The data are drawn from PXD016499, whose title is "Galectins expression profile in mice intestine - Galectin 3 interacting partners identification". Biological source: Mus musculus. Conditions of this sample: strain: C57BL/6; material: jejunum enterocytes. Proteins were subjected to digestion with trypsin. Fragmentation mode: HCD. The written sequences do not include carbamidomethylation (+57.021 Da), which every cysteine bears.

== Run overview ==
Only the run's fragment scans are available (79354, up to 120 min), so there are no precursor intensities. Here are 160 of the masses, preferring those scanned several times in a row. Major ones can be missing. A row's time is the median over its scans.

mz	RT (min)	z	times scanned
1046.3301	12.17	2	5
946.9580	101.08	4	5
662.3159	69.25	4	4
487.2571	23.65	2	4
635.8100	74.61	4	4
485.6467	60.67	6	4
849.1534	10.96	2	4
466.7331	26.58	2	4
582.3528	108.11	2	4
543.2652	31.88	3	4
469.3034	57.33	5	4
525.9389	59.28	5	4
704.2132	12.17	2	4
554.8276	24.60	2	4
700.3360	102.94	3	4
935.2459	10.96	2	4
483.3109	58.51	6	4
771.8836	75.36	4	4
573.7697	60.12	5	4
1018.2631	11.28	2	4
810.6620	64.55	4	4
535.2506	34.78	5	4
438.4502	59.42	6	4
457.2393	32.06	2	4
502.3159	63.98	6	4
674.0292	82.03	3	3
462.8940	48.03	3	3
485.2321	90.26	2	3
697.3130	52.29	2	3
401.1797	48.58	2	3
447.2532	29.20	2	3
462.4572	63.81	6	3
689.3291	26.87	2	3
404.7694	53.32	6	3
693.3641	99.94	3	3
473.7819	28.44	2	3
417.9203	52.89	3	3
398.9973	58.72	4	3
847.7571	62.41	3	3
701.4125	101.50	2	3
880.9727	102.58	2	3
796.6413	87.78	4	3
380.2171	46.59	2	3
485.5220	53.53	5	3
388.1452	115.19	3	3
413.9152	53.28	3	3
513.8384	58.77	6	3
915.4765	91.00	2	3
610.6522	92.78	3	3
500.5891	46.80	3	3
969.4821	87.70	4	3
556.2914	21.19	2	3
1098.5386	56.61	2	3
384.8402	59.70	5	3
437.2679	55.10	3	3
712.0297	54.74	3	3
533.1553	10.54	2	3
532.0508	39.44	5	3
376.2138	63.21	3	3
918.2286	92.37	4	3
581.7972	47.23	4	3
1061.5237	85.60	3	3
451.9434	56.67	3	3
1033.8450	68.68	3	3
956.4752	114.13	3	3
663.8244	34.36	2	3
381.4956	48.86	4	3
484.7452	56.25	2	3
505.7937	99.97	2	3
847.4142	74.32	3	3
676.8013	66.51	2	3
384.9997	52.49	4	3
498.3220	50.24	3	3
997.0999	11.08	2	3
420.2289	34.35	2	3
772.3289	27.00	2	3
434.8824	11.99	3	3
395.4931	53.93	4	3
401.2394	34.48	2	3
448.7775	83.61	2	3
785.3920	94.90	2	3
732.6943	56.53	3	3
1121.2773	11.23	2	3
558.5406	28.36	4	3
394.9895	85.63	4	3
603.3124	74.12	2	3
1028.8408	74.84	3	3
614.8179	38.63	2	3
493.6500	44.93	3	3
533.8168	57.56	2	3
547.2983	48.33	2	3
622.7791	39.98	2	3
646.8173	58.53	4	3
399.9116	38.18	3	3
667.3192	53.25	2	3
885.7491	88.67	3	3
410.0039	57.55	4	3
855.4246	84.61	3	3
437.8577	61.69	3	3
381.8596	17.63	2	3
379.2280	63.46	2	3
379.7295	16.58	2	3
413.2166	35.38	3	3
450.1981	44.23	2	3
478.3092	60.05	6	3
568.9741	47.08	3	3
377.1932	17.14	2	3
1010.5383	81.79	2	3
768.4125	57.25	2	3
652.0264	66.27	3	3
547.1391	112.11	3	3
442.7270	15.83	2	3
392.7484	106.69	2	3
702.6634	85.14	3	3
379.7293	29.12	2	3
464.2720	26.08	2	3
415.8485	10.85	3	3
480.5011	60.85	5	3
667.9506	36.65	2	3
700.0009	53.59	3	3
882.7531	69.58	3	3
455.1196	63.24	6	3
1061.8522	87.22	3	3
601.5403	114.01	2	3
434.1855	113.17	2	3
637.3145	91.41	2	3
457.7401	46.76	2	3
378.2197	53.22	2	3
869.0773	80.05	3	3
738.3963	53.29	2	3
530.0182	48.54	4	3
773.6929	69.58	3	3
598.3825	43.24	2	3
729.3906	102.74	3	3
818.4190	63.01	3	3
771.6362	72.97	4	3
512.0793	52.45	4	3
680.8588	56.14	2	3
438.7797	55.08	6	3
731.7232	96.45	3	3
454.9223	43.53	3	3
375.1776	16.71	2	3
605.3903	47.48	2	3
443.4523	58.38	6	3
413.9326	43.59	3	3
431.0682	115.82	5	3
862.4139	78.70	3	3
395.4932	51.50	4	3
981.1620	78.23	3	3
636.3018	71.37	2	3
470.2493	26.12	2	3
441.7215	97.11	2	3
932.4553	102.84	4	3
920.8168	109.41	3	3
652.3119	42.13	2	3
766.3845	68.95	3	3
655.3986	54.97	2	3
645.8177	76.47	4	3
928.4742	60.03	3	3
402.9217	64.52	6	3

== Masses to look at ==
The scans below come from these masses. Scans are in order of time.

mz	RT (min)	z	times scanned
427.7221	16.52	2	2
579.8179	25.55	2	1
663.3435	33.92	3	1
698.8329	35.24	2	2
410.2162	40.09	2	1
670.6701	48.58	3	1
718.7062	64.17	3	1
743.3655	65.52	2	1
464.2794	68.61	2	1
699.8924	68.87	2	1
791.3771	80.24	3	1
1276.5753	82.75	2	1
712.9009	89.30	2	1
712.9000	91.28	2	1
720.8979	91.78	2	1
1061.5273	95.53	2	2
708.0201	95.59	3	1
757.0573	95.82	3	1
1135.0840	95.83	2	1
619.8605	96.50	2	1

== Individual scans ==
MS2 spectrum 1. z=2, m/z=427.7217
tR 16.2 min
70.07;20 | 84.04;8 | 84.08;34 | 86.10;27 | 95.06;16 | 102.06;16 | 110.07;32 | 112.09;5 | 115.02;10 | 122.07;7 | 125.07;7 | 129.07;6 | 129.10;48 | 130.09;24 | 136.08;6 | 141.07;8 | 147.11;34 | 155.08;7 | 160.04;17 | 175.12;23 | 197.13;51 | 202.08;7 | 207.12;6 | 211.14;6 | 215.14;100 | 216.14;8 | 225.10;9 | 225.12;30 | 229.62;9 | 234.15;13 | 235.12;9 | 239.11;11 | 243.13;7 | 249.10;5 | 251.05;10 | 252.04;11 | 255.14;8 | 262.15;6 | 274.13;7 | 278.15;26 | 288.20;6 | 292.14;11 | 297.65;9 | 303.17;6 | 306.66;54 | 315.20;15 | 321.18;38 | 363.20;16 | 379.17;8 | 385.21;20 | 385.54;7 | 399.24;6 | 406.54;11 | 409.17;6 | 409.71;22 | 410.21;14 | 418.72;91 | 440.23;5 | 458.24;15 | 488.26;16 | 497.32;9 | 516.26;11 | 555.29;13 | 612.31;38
Hits:
* ELGPHSSK | very strong, 99%
Annotated peaks: 215.14 is a2, 418.72 is precursor-H2O++, 306.66 is y6++, 129.10 is y1-H2O, 612.31 is y6, 321.18 is y3, 147.11 is y1, 84.08 is imm. K-NH3, 110.07 is imm. H, 225.12 is b2-H2O, 86.10 is imm. L/I, 278.15 is y5++, 130.09 is y1-NH3, 70.07 is imm. P, 102.06 is a1, 363.20 is y7++, 458.24 is y4, 234.15 is y2, 555.29 is y5, 516.26 is b5-H2O, 292.14 is GPH internal, 235.12 is PH internal, 297.65 is y6-H2O++, 229.62 is y4++, 225.10 is HS internal, 216.14 is a2 isotope, 379.17 is GPHS internal, 84.04 is imm. E-H2O, 155.08 is GP internal, 243.13 is b2, 303.17 is y3-H2O, 207.12 is PH-CO internal, 440.23 is y4-H2O

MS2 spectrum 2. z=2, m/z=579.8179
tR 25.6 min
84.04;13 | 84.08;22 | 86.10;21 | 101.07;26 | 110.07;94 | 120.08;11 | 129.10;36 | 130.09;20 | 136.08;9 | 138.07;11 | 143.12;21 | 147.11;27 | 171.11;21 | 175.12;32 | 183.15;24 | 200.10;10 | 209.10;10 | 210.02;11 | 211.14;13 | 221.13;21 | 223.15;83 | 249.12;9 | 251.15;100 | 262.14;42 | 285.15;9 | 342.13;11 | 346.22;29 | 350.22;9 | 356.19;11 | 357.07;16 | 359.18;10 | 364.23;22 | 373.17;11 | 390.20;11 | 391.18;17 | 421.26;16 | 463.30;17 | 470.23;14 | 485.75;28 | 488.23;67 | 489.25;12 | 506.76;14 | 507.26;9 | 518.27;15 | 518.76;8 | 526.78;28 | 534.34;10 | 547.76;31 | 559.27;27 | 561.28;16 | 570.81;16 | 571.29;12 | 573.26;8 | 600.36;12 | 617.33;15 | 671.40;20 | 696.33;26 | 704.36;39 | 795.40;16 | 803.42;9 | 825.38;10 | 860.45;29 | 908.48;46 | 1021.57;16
Hits:
* HLLVHAPEDK | very strong, 99%
Annotated peaks: 251.15 is b2, 110.07 is imm. H, 223.15 is a2, 488.23 is y4, 908.48 is y8, 262.14 is y2, 129.10 is y1-H2O, 346.22 is b3-H2O, 147.11 is y1, 559.27 is y5, 696.33 is y6, 84.08 is imm. K-NH3, 364.23 is b3, 86.10 is imm. L/I, 671.40 is b6, 130.09 is y1-NH3, 463.30 is b4, 391.18 is y3, 570.81 is precursor-H2O++, 795.40 is y7, 421.26 is LVHA internal, 1021.57 is y9, 470.23 is y4-H2O, 506.76 is b9++, 84.04 is imm. E-H2O, 571.29 is precursor-NH3++, 600.36 is b5, 342.13 is PED internal, 373.17 is y3-H2O, 209.10 is HA internal, 350.22 is LVH internal

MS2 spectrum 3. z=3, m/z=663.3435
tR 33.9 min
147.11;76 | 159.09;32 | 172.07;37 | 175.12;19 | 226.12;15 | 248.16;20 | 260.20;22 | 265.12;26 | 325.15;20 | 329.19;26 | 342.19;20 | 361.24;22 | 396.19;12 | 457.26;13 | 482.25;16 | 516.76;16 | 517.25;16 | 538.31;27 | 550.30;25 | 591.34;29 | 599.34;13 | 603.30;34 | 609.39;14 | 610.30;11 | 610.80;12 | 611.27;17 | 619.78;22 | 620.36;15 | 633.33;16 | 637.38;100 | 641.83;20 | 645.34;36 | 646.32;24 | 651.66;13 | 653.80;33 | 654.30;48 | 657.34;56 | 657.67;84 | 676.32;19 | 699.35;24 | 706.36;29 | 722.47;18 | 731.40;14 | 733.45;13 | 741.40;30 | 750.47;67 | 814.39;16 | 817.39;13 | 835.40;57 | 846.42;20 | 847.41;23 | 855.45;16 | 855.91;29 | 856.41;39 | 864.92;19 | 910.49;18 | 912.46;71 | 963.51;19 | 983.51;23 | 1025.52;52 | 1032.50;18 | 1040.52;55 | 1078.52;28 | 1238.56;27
Hits:
* QGRPVVICDKEDTETIK | very strong, 99%
Annotated peaks: 637.38 is b6, 657.67 is precursor-NH3+++, 147.11 is y1, 750.47 is b7, 835.40 is y7, 657.34 is precursor-H2O+++, 1025.52 is b9, 856.41 is b15-NH3++, 706.36 is y6, 855.91 is b15-H2O++, 591.34 is y5, 1078.52 is y9, 1238.56 is y10, 538.31 is b5, 699.35 is b12++, 260.20 is y2, 361.24 is y3, 619.78 is y10++, 641.83 is b11++, 342.19 is b3, 963.51 is y8, 864.92 is b15++, 676.32 is y11++, 722.47 is a7, 910.49 is b8, 611.27 is y10-NH3++, 482.25 is y8++, 814.39 is b14++, 620.36 is b6-NH3, 609.39 is a6, 817.39 is y7-H2O

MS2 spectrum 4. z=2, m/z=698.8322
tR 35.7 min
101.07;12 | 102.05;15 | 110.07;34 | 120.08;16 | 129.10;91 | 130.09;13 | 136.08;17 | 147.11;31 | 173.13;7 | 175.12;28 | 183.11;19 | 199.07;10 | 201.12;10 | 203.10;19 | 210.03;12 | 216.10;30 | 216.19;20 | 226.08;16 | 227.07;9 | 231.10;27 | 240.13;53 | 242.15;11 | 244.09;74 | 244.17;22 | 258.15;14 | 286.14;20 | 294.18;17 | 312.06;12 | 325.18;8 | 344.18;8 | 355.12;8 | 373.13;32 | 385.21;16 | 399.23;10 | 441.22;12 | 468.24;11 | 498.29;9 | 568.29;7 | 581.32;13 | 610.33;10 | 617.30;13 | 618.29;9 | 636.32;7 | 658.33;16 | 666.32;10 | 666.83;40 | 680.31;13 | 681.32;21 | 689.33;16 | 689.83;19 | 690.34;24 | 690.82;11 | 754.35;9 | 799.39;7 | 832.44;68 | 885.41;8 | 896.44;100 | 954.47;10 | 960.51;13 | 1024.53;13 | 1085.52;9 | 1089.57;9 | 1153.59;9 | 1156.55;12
Hits:
* NEEKPVQMM(+15.99)FK | strong, 85%
* NEEKPVQM(+15.99)MFK | very weak, 15%
The fragments leave the site open.
Annotated peaks (first sequence): 896.44 is y7, 129.10 is y1-H2O, 244.09 is b2, 832.44 is y7-CH4SO, 666.83 is precursor-CH4SO++, 373.13 is b3, 147.11 is y1, 216.10 is a2, 690.34 is precursor-H2O++ isotope, 689.83 is precursor-H2O++, 294.18 is y2, 120.08 is imm. F, 226.08 is b2-H2O, 102.05 is imm. E, 130.09 is y1-NH3, 1024.53 is y8, 101.07 is imm. Q, 441.22 is y3, 227.07 is b2-NH3, 1089.57 is y9-CH4SO, 325.18 is PVQ internal, 355.12 is b3-H2O, 636.32 is y5-CH4SO, 568.29 is y9-H2O++, 799.39 is y6

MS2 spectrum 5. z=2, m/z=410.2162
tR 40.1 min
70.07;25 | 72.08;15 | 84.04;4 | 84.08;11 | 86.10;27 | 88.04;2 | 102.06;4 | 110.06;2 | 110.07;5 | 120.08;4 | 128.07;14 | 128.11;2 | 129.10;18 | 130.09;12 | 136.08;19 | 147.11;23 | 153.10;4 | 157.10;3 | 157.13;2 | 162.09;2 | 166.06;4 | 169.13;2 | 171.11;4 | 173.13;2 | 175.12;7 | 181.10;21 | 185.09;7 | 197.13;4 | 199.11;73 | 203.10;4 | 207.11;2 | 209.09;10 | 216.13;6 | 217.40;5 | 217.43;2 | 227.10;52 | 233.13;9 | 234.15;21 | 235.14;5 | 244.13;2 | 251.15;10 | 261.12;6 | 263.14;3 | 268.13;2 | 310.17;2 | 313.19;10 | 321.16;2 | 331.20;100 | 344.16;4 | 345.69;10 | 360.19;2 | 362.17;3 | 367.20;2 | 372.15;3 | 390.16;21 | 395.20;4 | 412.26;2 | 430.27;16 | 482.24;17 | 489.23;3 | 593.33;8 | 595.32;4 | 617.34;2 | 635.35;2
Hits:
* (+26.02)-EAYVPSK | strong, 85%
* another sequence or form | very weak, 15%
Annotated peaks: 331.20 is y3, 199.11 is a2, 227.10 is b2, 70.07 is imm. P, 147.11 is y1, 234.15 is y2, 390.16 is b3, 136.08 is imm. Y, 129.10 is y1-H2O, 430.27 is y4, 72.08 is imm. V, 128.07 is a1, 130.09 is y1-NH3, 84.08 is imm. K-NH3, 313.19 is y3-H2O, 209.09 is b2-H2O, 593.33 is y5, 185.09 is PS internal, 216.13 is y2-H2O, 235.14 is YV-CO internal, 197.13 is VP internal, 102.06 is imm. E, 84.04 is imm. E-H2O, 362.17 is a3, 489.23 is b4, 372.15 is b3-H2O, 157.10 is PS-CO internal, 263.14 is YV internal, 412.26 is y4-H2O, 360.19 is YVP internal, 169.13 is VP-CO internal

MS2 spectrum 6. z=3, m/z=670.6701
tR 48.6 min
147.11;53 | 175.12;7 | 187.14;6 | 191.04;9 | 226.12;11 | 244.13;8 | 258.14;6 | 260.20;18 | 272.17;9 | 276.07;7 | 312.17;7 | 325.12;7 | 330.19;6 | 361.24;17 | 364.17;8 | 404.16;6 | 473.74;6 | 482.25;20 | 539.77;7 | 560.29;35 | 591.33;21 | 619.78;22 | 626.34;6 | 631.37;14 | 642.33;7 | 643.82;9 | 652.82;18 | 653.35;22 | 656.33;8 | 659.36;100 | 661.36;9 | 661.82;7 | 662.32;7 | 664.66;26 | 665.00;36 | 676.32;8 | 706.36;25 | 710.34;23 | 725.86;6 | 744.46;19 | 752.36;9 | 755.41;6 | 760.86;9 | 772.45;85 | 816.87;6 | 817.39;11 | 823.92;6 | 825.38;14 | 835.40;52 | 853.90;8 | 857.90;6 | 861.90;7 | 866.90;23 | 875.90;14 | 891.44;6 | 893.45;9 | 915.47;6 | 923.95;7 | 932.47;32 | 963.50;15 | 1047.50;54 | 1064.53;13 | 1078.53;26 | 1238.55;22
Hits: no peptide assigned

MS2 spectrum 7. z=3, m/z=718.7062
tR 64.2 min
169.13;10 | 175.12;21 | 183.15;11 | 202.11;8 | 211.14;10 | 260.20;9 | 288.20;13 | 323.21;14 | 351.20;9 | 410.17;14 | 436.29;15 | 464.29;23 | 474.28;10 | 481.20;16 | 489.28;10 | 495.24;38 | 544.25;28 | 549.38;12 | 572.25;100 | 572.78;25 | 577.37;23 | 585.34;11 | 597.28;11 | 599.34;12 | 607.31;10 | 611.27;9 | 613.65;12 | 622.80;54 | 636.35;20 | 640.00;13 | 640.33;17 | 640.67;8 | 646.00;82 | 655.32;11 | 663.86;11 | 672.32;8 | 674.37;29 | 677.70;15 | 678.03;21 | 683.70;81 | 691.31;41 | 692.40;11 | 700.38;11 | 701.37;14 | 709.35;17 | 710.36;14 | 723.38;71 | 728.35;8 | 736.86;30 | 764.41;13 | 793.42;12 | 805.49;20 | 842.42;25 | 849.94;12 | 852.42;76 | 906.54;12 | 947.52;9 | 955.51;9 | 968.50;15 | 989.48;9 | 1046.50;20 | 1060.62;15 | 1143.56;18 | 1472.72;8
Hits: none found

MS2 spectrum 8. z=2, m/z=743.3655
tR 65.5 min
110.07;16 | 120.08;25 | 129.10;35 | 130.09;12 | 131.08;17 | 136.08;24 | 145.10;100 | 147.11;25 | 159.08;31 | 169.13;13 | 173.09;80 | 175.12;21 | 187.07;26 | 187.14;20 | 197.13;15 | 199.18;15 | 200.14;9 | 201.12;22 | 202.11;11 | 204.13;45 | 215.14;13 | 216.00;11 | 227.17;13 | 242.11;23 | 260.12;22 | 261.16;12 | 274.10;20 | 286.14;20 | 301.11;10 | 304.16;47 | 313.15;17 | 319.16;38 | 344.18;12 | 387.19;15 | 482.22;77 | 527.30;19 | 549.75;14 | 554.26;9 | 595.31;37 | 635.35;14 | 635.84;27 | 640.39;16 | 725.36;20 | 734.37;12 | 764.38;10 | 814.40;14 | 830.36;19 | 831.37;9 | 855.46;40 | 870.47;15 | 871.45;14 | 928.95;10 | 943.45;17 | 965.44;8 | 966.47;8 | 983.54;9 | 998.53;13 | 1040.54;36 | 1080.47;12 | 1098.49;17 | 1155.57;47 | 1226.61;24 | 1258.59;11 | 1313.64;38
Hits:
* TASADGQIFIYDGK | very strong, 99%
Annotated peaks: 145.10 is a2, 173.09 is b2, 482.22 is y4, 1155.57 is y10, 204.13 is y2, 855.46 is y7, 1313.64 is y12, 319.16 is y3, 595.31 is y5, 1040.54 is y9, 129.10 is y1-H2O, 159.08 is AS internal, 187.07 is AD internal, 147.11 is y1, 120.08 is imm. F, 1226.61 is y11, 136.08 is imm. Y, 242.11 is b3-H2O, 260.12 is b3, 274.10 is SAD internal, 131.08 is AS-CO internal, 313.15 is b4-H2O, 130.09 is y1-NH3, 261.16 is IF internal, 301.11 is DGQ internal

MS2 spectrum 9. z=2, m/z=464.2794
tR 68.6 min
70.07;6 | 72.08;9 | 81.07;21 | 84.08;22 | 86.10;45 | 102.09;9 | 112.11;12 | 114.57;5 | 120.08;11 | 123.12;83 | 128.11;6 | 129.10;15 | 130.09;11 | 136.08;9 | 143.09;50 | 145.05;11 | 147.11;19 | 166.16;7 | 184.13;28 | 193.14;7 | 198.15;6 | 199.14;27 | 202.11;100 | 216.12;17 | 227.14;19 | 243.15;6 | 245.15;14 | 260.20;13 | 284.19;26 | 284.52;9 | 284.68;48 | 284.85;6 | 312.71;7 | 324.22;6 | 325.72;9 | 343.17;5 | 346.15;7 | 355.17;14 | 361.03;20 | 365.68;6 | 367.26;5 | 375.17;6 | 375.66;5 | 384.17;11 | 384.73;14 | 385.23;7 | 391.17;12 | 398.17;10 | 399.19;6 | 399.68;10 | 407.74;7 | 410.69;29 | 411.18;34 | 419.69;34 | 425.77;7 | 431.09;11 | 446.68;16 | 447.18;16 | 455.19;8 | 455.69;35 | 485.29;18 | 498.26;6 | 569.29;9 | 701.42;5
Hits:
* (+26.02)-LSDGVAVLK | moderate, 70%
* another sequence or form | very weak, 30%
Annotated peaks: 86.10 is imm. L/I, 199.14 is a2, 84.08 is imm. K-NH3, 147.11 is y1, 227.14 is b2, 129.10 is y1-H2O, 260.20 is y2, 112.11 is a1, 130.09 is y1-NH3, 72.08 is imm. V, 569.29 is b6, 498.26 is b5, 399.19 is b4, 701.42 is y7

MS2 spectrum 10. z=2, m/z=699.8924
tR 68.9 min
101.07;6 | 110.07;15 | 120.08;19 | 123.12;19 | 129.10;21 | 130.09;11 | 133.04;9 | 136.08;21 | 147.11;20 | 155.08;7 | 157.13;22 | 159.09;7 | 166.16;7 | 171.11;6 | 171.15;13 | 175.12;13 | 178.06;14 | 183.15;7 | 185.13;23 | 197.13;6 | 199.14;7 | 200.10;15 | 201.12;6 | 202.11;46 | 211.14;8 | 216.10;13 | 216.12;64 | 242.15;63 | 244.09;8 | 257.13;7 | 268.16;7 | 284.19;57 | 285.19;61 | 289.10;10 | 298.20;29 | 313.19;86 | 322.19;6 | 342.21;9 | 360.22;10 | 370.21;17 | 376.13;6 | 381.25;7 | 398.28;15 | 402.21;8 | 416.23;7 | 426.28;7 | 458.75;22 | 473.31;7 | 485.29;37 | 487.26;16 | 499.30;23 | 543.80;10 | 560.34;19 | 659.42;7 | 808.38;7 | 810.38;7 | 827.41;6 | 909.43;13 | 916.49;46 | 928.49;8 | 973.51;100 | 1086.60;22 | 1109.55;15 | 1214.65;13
Hits:
* IAGAIGPCVSLNVK | very strong, 99%
Annotated peaks: 973.51 is y9, 313.19 is b4, 242.15 is b3, 285.19 is a4, 916.49 is y8, 185.13 is b2, 1086.60 is y10, 458.75 is y8++, 157.13 is a2, 129.10 is y1-H2O, 147.11 is y1, 560.34 is y5, 487.26 is y9++, 200.10 is AGA internal, 398.28 is a5, 1214.65 is y12, 130.09 is y1-NH3, 360.22 is y3, 543.80 is y10++, 133.04 is imm. C(cam), 342.21 is y3-H2O, 155.08 is GP internal, 268.16 is IGP internal, 426.28 is b5, 473.31 is y4, 201.12 is SL internal, 171.11 is IG internal

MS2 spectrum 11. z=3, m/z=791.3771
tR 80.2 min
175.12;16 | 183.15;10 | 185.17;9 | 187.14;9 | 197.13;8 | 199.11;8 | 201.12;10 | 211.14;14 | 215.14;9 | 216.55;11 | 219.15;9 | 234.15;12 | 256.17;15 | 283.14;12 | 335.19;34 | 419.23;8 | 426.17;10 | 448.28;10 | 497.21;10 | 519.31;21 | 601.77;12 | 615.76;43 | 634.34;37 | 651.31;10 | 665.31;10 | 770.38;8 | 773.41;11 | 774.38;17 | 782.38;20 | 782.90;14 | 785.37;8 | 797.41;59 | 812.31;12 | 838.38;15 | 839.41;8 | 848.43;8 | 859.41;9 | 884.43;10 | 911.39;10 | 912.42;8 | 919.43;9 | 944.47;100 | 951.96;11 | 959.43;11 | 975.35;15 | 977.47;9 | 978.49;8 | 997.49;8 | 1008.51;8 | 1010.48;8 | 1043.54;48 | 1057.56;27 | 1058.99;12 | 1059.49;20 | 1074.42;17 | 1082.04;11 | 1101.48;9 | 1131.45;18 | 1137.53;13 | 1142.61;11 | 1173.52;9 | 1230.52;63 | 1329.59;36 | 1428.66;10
Hits:
* VGVYVNHDCGEVVFYDAITSK | very strong, 99%
Annotated peaks: 944.47 is y8, 1230.52 is b11, 797.41 is y7, 1043.54 is y9, 615.76 is b11++, 634.34 is y6, 1329.59 is b12, 335.19 is y3, 519.31 is y5, 1059.49 is y18++ isotope, 256.17 is b3, 234.15 is y2, 1058.99 is y18++, 1142.61 is y10, 448.28 is y4, 426.17 is FYD internal, 665.31 is b12++, 884.43 is b8, 1428.66 is b13, 497.21 is FYDA internal, 187.14 is IT-CO internal, 215.14 is IT internal, 1101.48 is b10, 419.23 is b4, 197.13 is IT-H2O internal

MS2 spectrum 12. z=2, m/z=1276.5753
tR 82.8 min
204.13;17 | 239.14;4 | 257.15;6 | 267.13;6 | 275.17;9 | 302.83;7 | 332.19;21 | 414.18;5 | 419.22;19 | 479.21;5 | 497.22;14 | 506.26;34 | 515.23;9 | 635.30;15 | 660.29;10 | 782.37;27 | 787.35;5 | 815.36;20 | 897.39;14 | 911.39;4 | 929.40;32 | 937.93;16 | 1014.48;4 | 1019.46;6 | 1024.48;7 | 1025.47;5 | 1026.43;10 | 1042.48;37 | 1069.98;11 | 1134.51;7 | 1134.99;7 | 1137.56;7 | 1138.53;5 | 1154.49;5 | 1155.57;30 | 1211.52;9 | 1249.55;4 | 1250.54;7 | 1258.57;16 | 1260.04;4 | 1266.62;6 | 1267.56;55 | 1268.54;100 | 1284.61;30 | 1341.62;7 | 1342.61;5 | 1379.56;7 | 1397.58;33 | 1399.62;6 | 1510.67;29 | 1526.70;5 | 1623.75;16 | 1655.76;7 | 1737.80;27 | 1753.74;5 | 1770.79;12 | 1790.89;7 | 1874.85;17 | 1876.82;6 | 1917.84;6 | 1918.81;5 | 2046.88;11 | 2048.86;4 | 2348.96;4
Hits:
* (+42.01)-EIETYHNLLEGGQEDFESSGAGK | moderate, 75%
* another sequence or form | very weak, 25%
Annotated peaks: 1268.54 is y13, 1267.56 is precursor-H2O++, 1042.48 is b8, 506.26 is y6, 1397.58 is y14, 929.40 is b7, 1284.61 is b10, 1155.57 is b9, 1510.67 is y15, 782.37 is y8, 1737.80 is y17, 332.19 is y4, 815.36 is b6, 419.22 is y5, 204.13 is y2, 1874.85 is y18, 937.93 is y18++, 1623.75 is y16, 635.30 is y7, 897.39 is y9, 497.22 is b4-H2O, 1770.79 is b15, 2046.88 is b17, 1069.98 is y20++, 1026.43 is y10, 660.29 is b5-H2O, 1211.52 is y12, 275.17 is y3, 515.23 is b4, 1250.54 is y13-H2O, 1024.48 is b8-H2O, 1134.51 is y21++, 1655.76 is b14, 1137.56 is b9-H2O, 1379.56 is y14-H2O, 1341.62 is b11, 267.13 is b2-H2O, 1266.62 is b10-H2O, 1019.46 is y19++, 257.15 is a2, 1917.84 is b16, 1526.70 is b13, 414.18 is b3, 1154.49 is y11, 1138.53 is b9-NH3, 1753.74 is b15-NH3, 1025.47 is b8-NH3, 911.39 is b7-H2O

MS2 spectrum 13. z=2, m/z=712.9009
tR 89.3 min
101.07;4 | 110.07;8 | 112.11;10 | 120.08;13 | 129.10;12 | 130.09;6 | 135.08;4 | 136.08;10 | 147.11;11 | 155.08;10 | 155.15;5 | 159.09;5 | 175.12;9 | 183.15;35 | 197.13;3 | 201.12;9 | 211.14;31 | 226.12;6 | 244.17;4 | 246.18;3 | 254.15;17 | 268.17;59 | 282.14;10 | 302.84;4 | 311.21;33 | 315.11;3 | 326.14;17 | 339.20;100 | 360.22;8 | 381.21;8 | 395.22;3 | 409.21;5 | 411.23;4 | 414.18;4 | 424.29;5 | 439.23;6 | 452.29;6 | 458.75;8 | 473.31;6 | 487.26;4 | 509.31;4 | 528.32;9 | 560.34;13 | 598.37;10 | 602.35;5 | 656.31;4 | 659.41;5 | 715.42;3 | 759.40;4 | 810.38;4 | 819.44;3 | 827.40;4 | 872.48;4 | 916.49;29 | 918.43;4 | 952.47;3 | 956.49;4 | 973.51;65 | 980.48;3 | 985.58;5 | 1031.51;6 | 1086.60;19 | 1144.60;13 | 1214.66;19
Relative to scan 10, the neutral mass is about 26.02 Da heavier. The peaks in common include that scan's y4, y5, y8, y8++, y9, y9++, y10 and y12. Shifted by that mass: that scan's b2 to 211.14, b3 to 268.17, b4 to 339.20, b5 to 452.29.
Hits:
* (+26.02)-IAGAIGPCVSLNVK | strong, 90%
Annotated peaks: 339.20 is b4, 973.51 is y9, 268.17 is b3, 183.15 is a2, 311.21 is a4, 211.14 is b2, 916.49 is y8, 1086.60 is y10, 1214.66 is y12, 560.34 is y5, 129.10 is y1-H2O, 147.11 is y1, 112.11 is a1, 155.08 is GP internal, 201.12 is SL internal, 360.22 is y3, 458.75 is y8++, 473.31 is y4, 452.29 is b5, 130.09 is y1-NH3, 424.29 is a5, 659.41 is y6, 509.31 is b6, 487.26 is y9++, 956.49 is y9-NH3, 414.18 is GPCV internal, 246.18 is y2, 819.44 is y7, 315.11 is GPC internal

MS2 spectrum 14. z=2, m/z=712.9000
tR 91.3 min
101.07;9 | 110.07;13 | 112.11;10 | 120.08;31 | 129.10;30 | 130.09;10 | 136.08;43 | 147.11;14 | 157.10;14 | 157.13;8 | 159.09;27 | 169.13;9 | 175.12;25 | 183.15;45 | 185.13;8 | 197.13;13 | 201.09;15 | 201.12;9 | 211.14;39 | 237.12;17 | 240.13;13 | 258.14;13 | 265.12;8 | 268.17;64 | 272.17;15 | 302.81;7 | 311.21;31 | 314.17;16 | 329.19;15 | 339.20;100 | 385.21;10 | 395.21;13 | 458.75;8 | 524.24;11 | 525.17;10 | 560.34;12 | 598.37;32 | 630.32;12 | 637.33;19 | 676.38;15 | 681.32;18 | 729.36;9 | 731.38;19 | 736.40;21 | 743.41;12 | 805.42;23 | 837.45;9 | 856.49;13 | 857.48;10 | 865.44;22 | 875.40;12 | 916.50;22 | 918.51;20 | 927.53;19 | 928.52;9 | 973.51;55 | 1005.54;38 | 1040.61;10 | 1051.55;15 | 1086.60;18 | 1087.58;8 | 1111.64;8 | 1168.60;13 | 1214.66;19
The same precursor as scan 13, but 2 min later. The peaks in common include that scan's b4, y1, y5, y8, y8++, y9, y10 and y12.
Hits:
* (+26.02)-IAGAIGPCVSLNVK | strong, 85%
* another sequence or form | very weak, 15%
Annotated peaks: 339.20 is b4, 268.17 is b3, 973.51 is y9, 183.15 is a2, 211.14 is b2, 311.21 is a4, 129.10 is y1-H2O, 916.50 is y8, 1214.66 is y12, 1086.60 is y10, 147.11 is y1, 560.34 is y5, 112.11 is a1, 130.09 is y1-NH3, 458.75 is y8++

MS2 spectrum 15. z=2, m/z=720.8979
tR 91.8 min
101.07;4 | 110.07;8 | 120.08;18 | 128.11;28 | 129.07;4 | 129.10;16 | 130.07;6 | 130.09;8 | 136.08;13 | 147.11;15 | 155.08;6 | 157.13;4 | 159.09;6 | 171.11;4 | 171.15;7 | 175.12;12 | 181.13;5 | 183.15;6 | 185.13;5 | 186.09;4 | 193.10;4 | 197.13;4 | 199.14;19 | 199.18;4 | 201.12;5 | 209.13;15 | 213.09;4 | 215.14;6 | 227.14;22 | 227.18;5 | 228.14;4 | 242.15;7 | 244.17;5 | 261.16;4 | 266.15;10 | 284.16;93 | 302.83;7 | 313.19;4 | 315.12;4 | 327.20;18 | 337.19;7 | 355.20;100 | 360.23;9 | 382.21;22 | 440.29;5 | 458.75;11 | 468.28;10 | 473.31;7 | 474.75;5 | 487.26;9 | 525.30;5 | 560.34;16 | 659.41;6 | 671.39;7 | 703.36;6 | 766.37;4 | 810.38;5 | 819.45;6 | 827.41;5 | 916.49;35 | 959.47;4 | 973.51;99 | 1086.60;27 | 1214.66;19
Against scan 10, the neutral mass is about 42.01 Da heavier. Recurring here: that scan's y4, y5, y8, y8++, y9, y9++, y10 and y12. Shifted by that mass: that scan's b2 to 227.14, b3 to 284.16, b4 to 355.20, b5 to 468.28.
Hits:
* (+42.01)-IAGAIGPCVSLNVK | strong, 85%
* another sequence or form | very weak, 15%
Annotated peaks: 355.20 is b4, 973.51 is y9, 284.16 is b3, 916.49 is y8, 128.11 is a1, 1086.60 is y10, 227.14 is b2, 1214.66 is y12, 199.14 is a2, 327.20 is a4, 129.10 is y1-H2O, 560.34 is y5, 147.11 is y1, 209.13 is b2-H2O, 458.75 is y8++, 266.15 is b3-H2O, 468.28 is b5, 360.23 is y3, 487.26 is y9++, 130.09 is y1-NH3, 337.19 is b4-H2O, 473.31 is y4, 242.15 is GAI internal, 155.08 is GP internal, 659.41 is y6, 185.13 is AI internal, 440.29 is a5, 525.30 is b6, 201.12 is SL internal, 313.19 is AGAI internal, 315.12 is GPC internal, 101.07 is AG-CO internal, 157.13 is AI-CO internal, 129.07 is AG internal, 171.11 is IG internal, 228.14 is LN internal

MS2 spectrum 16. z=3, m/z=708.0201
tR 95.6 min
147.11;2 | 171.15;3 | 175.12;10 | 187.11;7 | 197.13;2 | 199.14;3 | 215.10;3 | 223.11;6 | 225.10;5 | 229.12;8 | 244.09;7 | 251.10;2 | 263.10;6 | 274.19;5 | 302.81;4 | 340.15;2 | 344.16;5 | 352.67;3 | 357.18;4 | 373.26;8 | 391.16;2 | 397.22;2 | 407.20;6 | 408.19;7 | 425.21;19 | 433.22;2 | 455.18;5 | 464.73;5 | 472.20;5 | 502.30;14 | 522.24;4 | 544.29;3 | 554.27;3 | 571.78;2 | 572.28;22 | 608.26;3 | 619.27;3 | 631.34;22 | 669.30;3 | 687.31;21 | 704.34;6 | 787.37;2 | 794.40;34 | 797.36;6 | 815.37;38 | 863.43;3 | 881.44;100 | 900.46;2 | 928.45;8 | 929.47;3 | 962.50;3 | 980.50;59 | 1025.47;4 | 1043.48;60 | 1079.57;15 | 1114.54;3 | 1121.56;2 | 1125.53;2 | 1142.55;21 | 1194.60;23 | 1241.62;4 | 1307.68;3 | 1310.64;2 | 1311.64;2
Hits:
* HSSIFDQLDVVSYEEVVR | very strong, 99%
Annotated peaks: 881.44 is y7, 1043.48 is b9, 980.50 is y8, 815.37 is b7, 794.40 is y6, 1194.60 is y10, 572.28 is b5, 631.34 is y5, 687.31 is b6, 1142.55 is b10, 425.21 is b4, 1079.57 is y9, 502.30 is y4, 175.12 is y1, 928.45 is b8, 373.26 is y3, 229.12 is LD internal, 187.11 is VS internal, 408.19 is b7++, 244.09 is DQ internal, 407.20 is b4-H2O, 223.11 is SY-CO internal, 263.10 is FD internal, 797.36 is b7-H2O, 344.16 is b6++, 274.19 is y2, 464.73 is b8++, 225.10 is b2, 472.20 is DQLD internal, 357.18 is DQL internal, 522.24 is b9++, 1241.62 is b11, 1025.47 is b9-H2O, 669.30 is b6-H2O, 1307.68 is y11, 863.43 is y7-H2O, 554.27 is b5-H2O, 544.29 is a5, 215.10 is DV internal, 171.15 is VV-CO internal, 962.50 is y8-H2O, 199.14 is VV internal, 397.22 is a4, 787.37 is a7, 1311.64 is b12-H2O isotope, 1310.64 is b12-H2O, 391.16 is FDQ internal, 900.46 is a8, 571.78 is b10++, 251.10 is SY internal

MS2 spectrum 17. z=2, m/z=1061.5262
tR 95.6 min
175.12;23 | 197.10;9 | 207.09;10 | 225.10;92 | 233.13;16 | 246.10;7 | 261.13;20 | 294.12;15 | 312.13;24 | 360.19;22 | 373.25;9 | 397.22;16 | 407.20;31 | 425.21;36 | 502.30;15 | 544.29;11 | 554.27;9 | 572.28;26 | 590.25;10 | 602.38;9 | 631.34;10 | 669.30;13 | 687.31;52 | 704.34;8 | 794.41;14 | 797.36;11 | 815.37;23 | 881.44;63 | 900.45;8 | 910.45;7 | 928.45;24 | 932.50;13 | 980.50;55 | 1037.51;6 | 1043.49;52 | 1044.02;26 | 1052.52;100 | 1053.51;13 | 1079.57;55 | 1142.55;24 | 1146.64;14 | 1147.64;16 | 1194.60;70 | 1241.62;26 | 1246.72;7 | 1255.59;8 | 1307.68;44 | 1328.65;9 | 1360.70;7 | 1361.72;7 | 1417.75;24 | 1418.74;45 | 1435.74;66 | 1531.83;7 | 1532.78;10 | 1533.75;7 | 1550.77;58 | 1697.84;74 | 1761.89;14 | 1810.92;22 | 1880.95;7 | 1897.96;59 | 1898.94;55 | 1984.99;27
The same neutral mass as scan 16, in a different charge state and at about the same time. Recurring here: scan 16's y4, y5, y6, y7, y8, y9, y10 and y11.
Hits:
* HSSIFDQLDVVSYEEVVR | very strong, 99%
Annotated peaks: 1052.52 is precursor-H2O++, 225.10 is b2, 1697.84 is y14, 1194.60 is y10, 1435.74 is y12, 881.44 is y7, 1897.96 is y16, 1550.77 is y13, 1079.57 is y9, 980.50 is y8, 687.31 is b6, 1307.68 is y11, 425.21 is b4, 407.20 is b4-H2O, 1984.99 is y17, 572.28 is b5, 1241.62 is b11, 1142.55 is b10, 928.45 is b8, 312.13 is b3, 815.37 is b7, 175.12 is y1, 1810.92 is y15, 397.22 is a4, 502.30 is y4, 294.12 is b3-H2O, 794.41 is y6, 669.30 is b6-H2O, 544.29 is a5, 797.36 is b7-H2O, 631.34 is y5, 207.09 is b2-H2O, 373.25 is y3, 197.10 is a2, 1328.65 is b12, 554.27 is b5-H2O, 1533.75 is y13-NH3
Looks chimeric with: M(+15.99)LVDDIGDVTITNDGATILK (2+), giving 261.13 is b2, 360.19 is b3, 590.25 is b5, 602.38 is y6, 932.50 is y9, 1146.64 is y11, 1417.75 is y14

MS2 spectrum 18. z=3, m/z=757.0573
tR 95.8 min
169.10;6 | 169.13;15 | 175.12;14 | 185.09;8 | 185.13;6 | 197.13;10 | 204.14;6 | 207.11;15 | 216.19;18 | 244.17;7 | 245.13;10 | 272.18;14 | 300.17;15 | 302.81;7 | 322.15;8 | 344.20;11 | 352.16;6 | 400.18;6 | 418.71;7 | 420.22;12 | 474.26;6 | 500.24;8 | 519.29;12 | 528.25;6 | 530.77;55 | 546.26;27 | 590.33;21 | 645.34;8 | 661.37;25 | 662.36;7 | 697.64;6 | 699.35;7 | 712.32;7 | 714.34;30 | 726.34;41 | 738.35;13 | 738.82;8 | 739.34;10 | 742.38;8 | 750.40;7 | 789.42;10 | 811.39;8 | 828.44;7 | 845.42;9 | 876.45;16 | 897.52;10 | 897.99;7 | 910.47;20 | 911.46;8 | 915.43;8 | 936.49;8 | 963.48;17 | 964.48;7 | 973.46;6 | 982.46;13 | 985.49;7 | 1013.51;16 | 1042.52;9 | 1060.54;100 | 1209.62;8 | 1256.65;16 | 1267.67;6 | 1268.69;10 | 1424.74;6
Hits:
* LWPFVSDPAPVPSSQAAVSSAR | very strong, 99%
Annotated peaks: 1060.54 is y11, 530.77 is y11++, 546.26 is PFVSD internal, 661.37 is y7, 590.33 is y6, 963.48 is y10, 876.45 is y9, 1256.65 is y13, 1013.51 is b9, 169.13 is PV-CO internal, 300.17 is b2, 175.12 is y1, 272.18 is a2, 420.22 is y4, 519.29 is y5, 344.20 is PFV internal, 245.13 is PF internal, 789.42 is y8, 197.13 is PV internal, 845.42 is b7, 1042.52 is y11-H2O, 1209.62 is b11, 185.09 is PS internal, 985.49 is y20++, 400.18 is PSSQ internal, 169.10 is PA internal, 1424.74 is y15

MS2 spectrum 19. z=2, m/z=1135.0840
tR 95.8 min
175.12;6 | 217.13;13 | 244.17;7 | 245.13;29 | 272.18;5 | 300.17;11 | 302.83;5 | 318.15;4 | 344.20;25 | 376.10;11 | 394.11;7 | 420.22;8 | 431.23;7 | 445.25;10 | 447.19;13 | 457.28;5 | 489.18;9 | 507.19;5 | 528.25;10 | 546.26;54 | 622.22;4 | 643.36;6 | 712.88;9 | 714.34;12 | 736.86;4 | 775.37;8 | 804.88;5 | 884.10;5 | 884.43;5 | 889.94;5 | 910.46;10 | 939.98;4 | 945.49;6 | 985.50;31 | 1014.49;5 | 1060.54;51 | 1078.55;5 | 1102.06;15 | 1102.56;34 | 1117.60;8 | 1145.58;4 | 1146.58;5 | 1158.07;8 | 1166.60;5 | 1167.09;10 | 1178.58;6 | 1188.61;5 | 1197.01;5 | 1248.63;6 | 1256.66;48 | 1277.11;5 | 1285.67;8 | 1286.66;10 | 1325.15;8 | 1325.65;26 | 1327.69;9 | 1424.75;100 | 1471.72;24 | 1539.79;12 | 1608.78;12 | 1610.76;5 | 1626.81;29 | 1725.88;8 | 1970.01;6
The same neutral mass as scan 18, in a different charge state and at about the same time. The peaks in common include that scan's b2, y1, y4, y11, y13, y15 and y20++.
Hits:
* LWPFVSDPAPVPSSQAAVSSAR | very strong, 99%
Annotated peaks: 1424.75 is y15, 546.26 is PFVSD internal, 1060.54 is y11, 1256.66 is y13, 985.50 is y20++, 1626.81 is y17, 245.13 is PF internal, 344.20 is PFV internal, 217.13 is PF-CO internal, 1539.79 is y16, 300.17 is b2, 1327.69 is y14, 712.88 is y15++, 1725.88 is y18, 420.22 is y4, 431.23 is PFVS internal, 643.36 is b5, 175.12 is y1, 1970.01 is y20, 1078.55 is y21++, 272.18 is a2

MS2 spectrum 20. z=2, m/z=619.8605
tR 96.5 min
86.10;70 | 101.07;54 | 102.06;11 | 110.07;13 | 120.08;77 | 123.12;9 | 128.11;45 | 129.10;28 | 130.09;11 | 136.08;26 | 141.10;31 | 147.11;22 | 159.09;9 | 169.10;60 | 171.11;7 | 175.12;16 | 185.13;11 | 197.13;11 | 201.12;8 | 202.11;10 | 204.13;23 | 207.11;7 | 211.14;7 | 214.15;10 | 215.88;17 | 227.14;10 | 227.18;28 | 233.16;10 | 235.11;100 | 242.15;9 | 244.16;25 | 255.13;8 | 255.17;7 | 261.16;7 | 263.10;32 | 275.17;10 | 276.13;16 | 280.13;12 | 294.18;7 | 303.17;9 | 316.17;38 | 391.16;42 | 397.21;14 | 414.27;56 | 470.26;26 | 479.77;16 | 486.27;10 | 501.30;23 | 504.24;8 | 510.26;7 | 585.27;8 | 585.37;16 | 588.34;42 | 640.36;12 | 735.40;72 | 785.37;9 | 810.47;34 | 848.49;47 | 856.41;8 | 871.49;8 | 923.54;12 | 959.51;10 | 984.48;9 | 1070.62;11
Hits:
* (+26.02)-AAFIGIGLPEPK | strong, 85%
* another sequence or form | very weak, 15%
Annotated peaks: 120.08 is imm. F, 86.10 is imm. L/I, 169.10 is b2, 848.49 is b9-H2O, 316.17 is b3, 810.47 is y8, 141.10 is a2, 129.10 is y1-H2O, 470.26 is y4, 244.16 is y2, 147.11 is y1, 397.21 is GLPE internal, 923.54 is y9, 640.36 is y6, 130.09 is y1-NH3, 1070.62 is y10, 102.06 is imm. E, 486.27 is b5, 227.14 is y2-NH3

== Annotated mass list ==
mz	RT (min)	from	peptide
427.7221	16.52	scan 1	ELGPHSSK
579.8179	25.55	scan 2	HLLVHAPEDK
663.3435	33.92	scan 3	QGRPVVICDKEDTETIK
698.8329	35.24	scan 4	NEEKPVQMM(+15.99)FK (site uncertain)
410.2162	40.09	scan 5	(+26.02)-EAYVPSK
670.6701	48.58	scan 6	unlabelled
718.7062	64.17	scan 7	unlabelled
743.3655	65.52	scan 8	TASADGQIFIYDGK
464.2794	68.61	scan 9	(+26.02)-LSDGVAVLK (uncertain)
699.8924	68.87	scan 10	IAGAIGPCVSLNVK
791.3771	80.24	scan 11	VGVYVNHDCGEVVFYDAITSK
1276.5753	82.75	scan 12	(+42.01)-EIETYHNLLEGGQEDFESSGAGK (uncertain)
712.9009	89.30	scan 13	(+26.02)-IAGAIGPCVSLNVK
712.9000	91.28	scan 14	(+26.02)-IAGAIGPCVSLNVK
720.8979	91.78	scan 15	(+42.01)-IAGAIGPCVSLNVK
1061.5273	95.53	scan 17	HSSIFDQLDVVSYEEVVR
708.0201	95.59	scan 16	HSSIFDQLDVVSYEEVVR
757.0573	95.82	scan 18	LWPFVSDPAPVPSSQAAVSSAR
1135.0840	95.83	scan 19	LWPFVSDPAPVPSSQAAVSSAR
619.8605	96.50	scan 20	(+26.02)-AAFIGIGLPEPK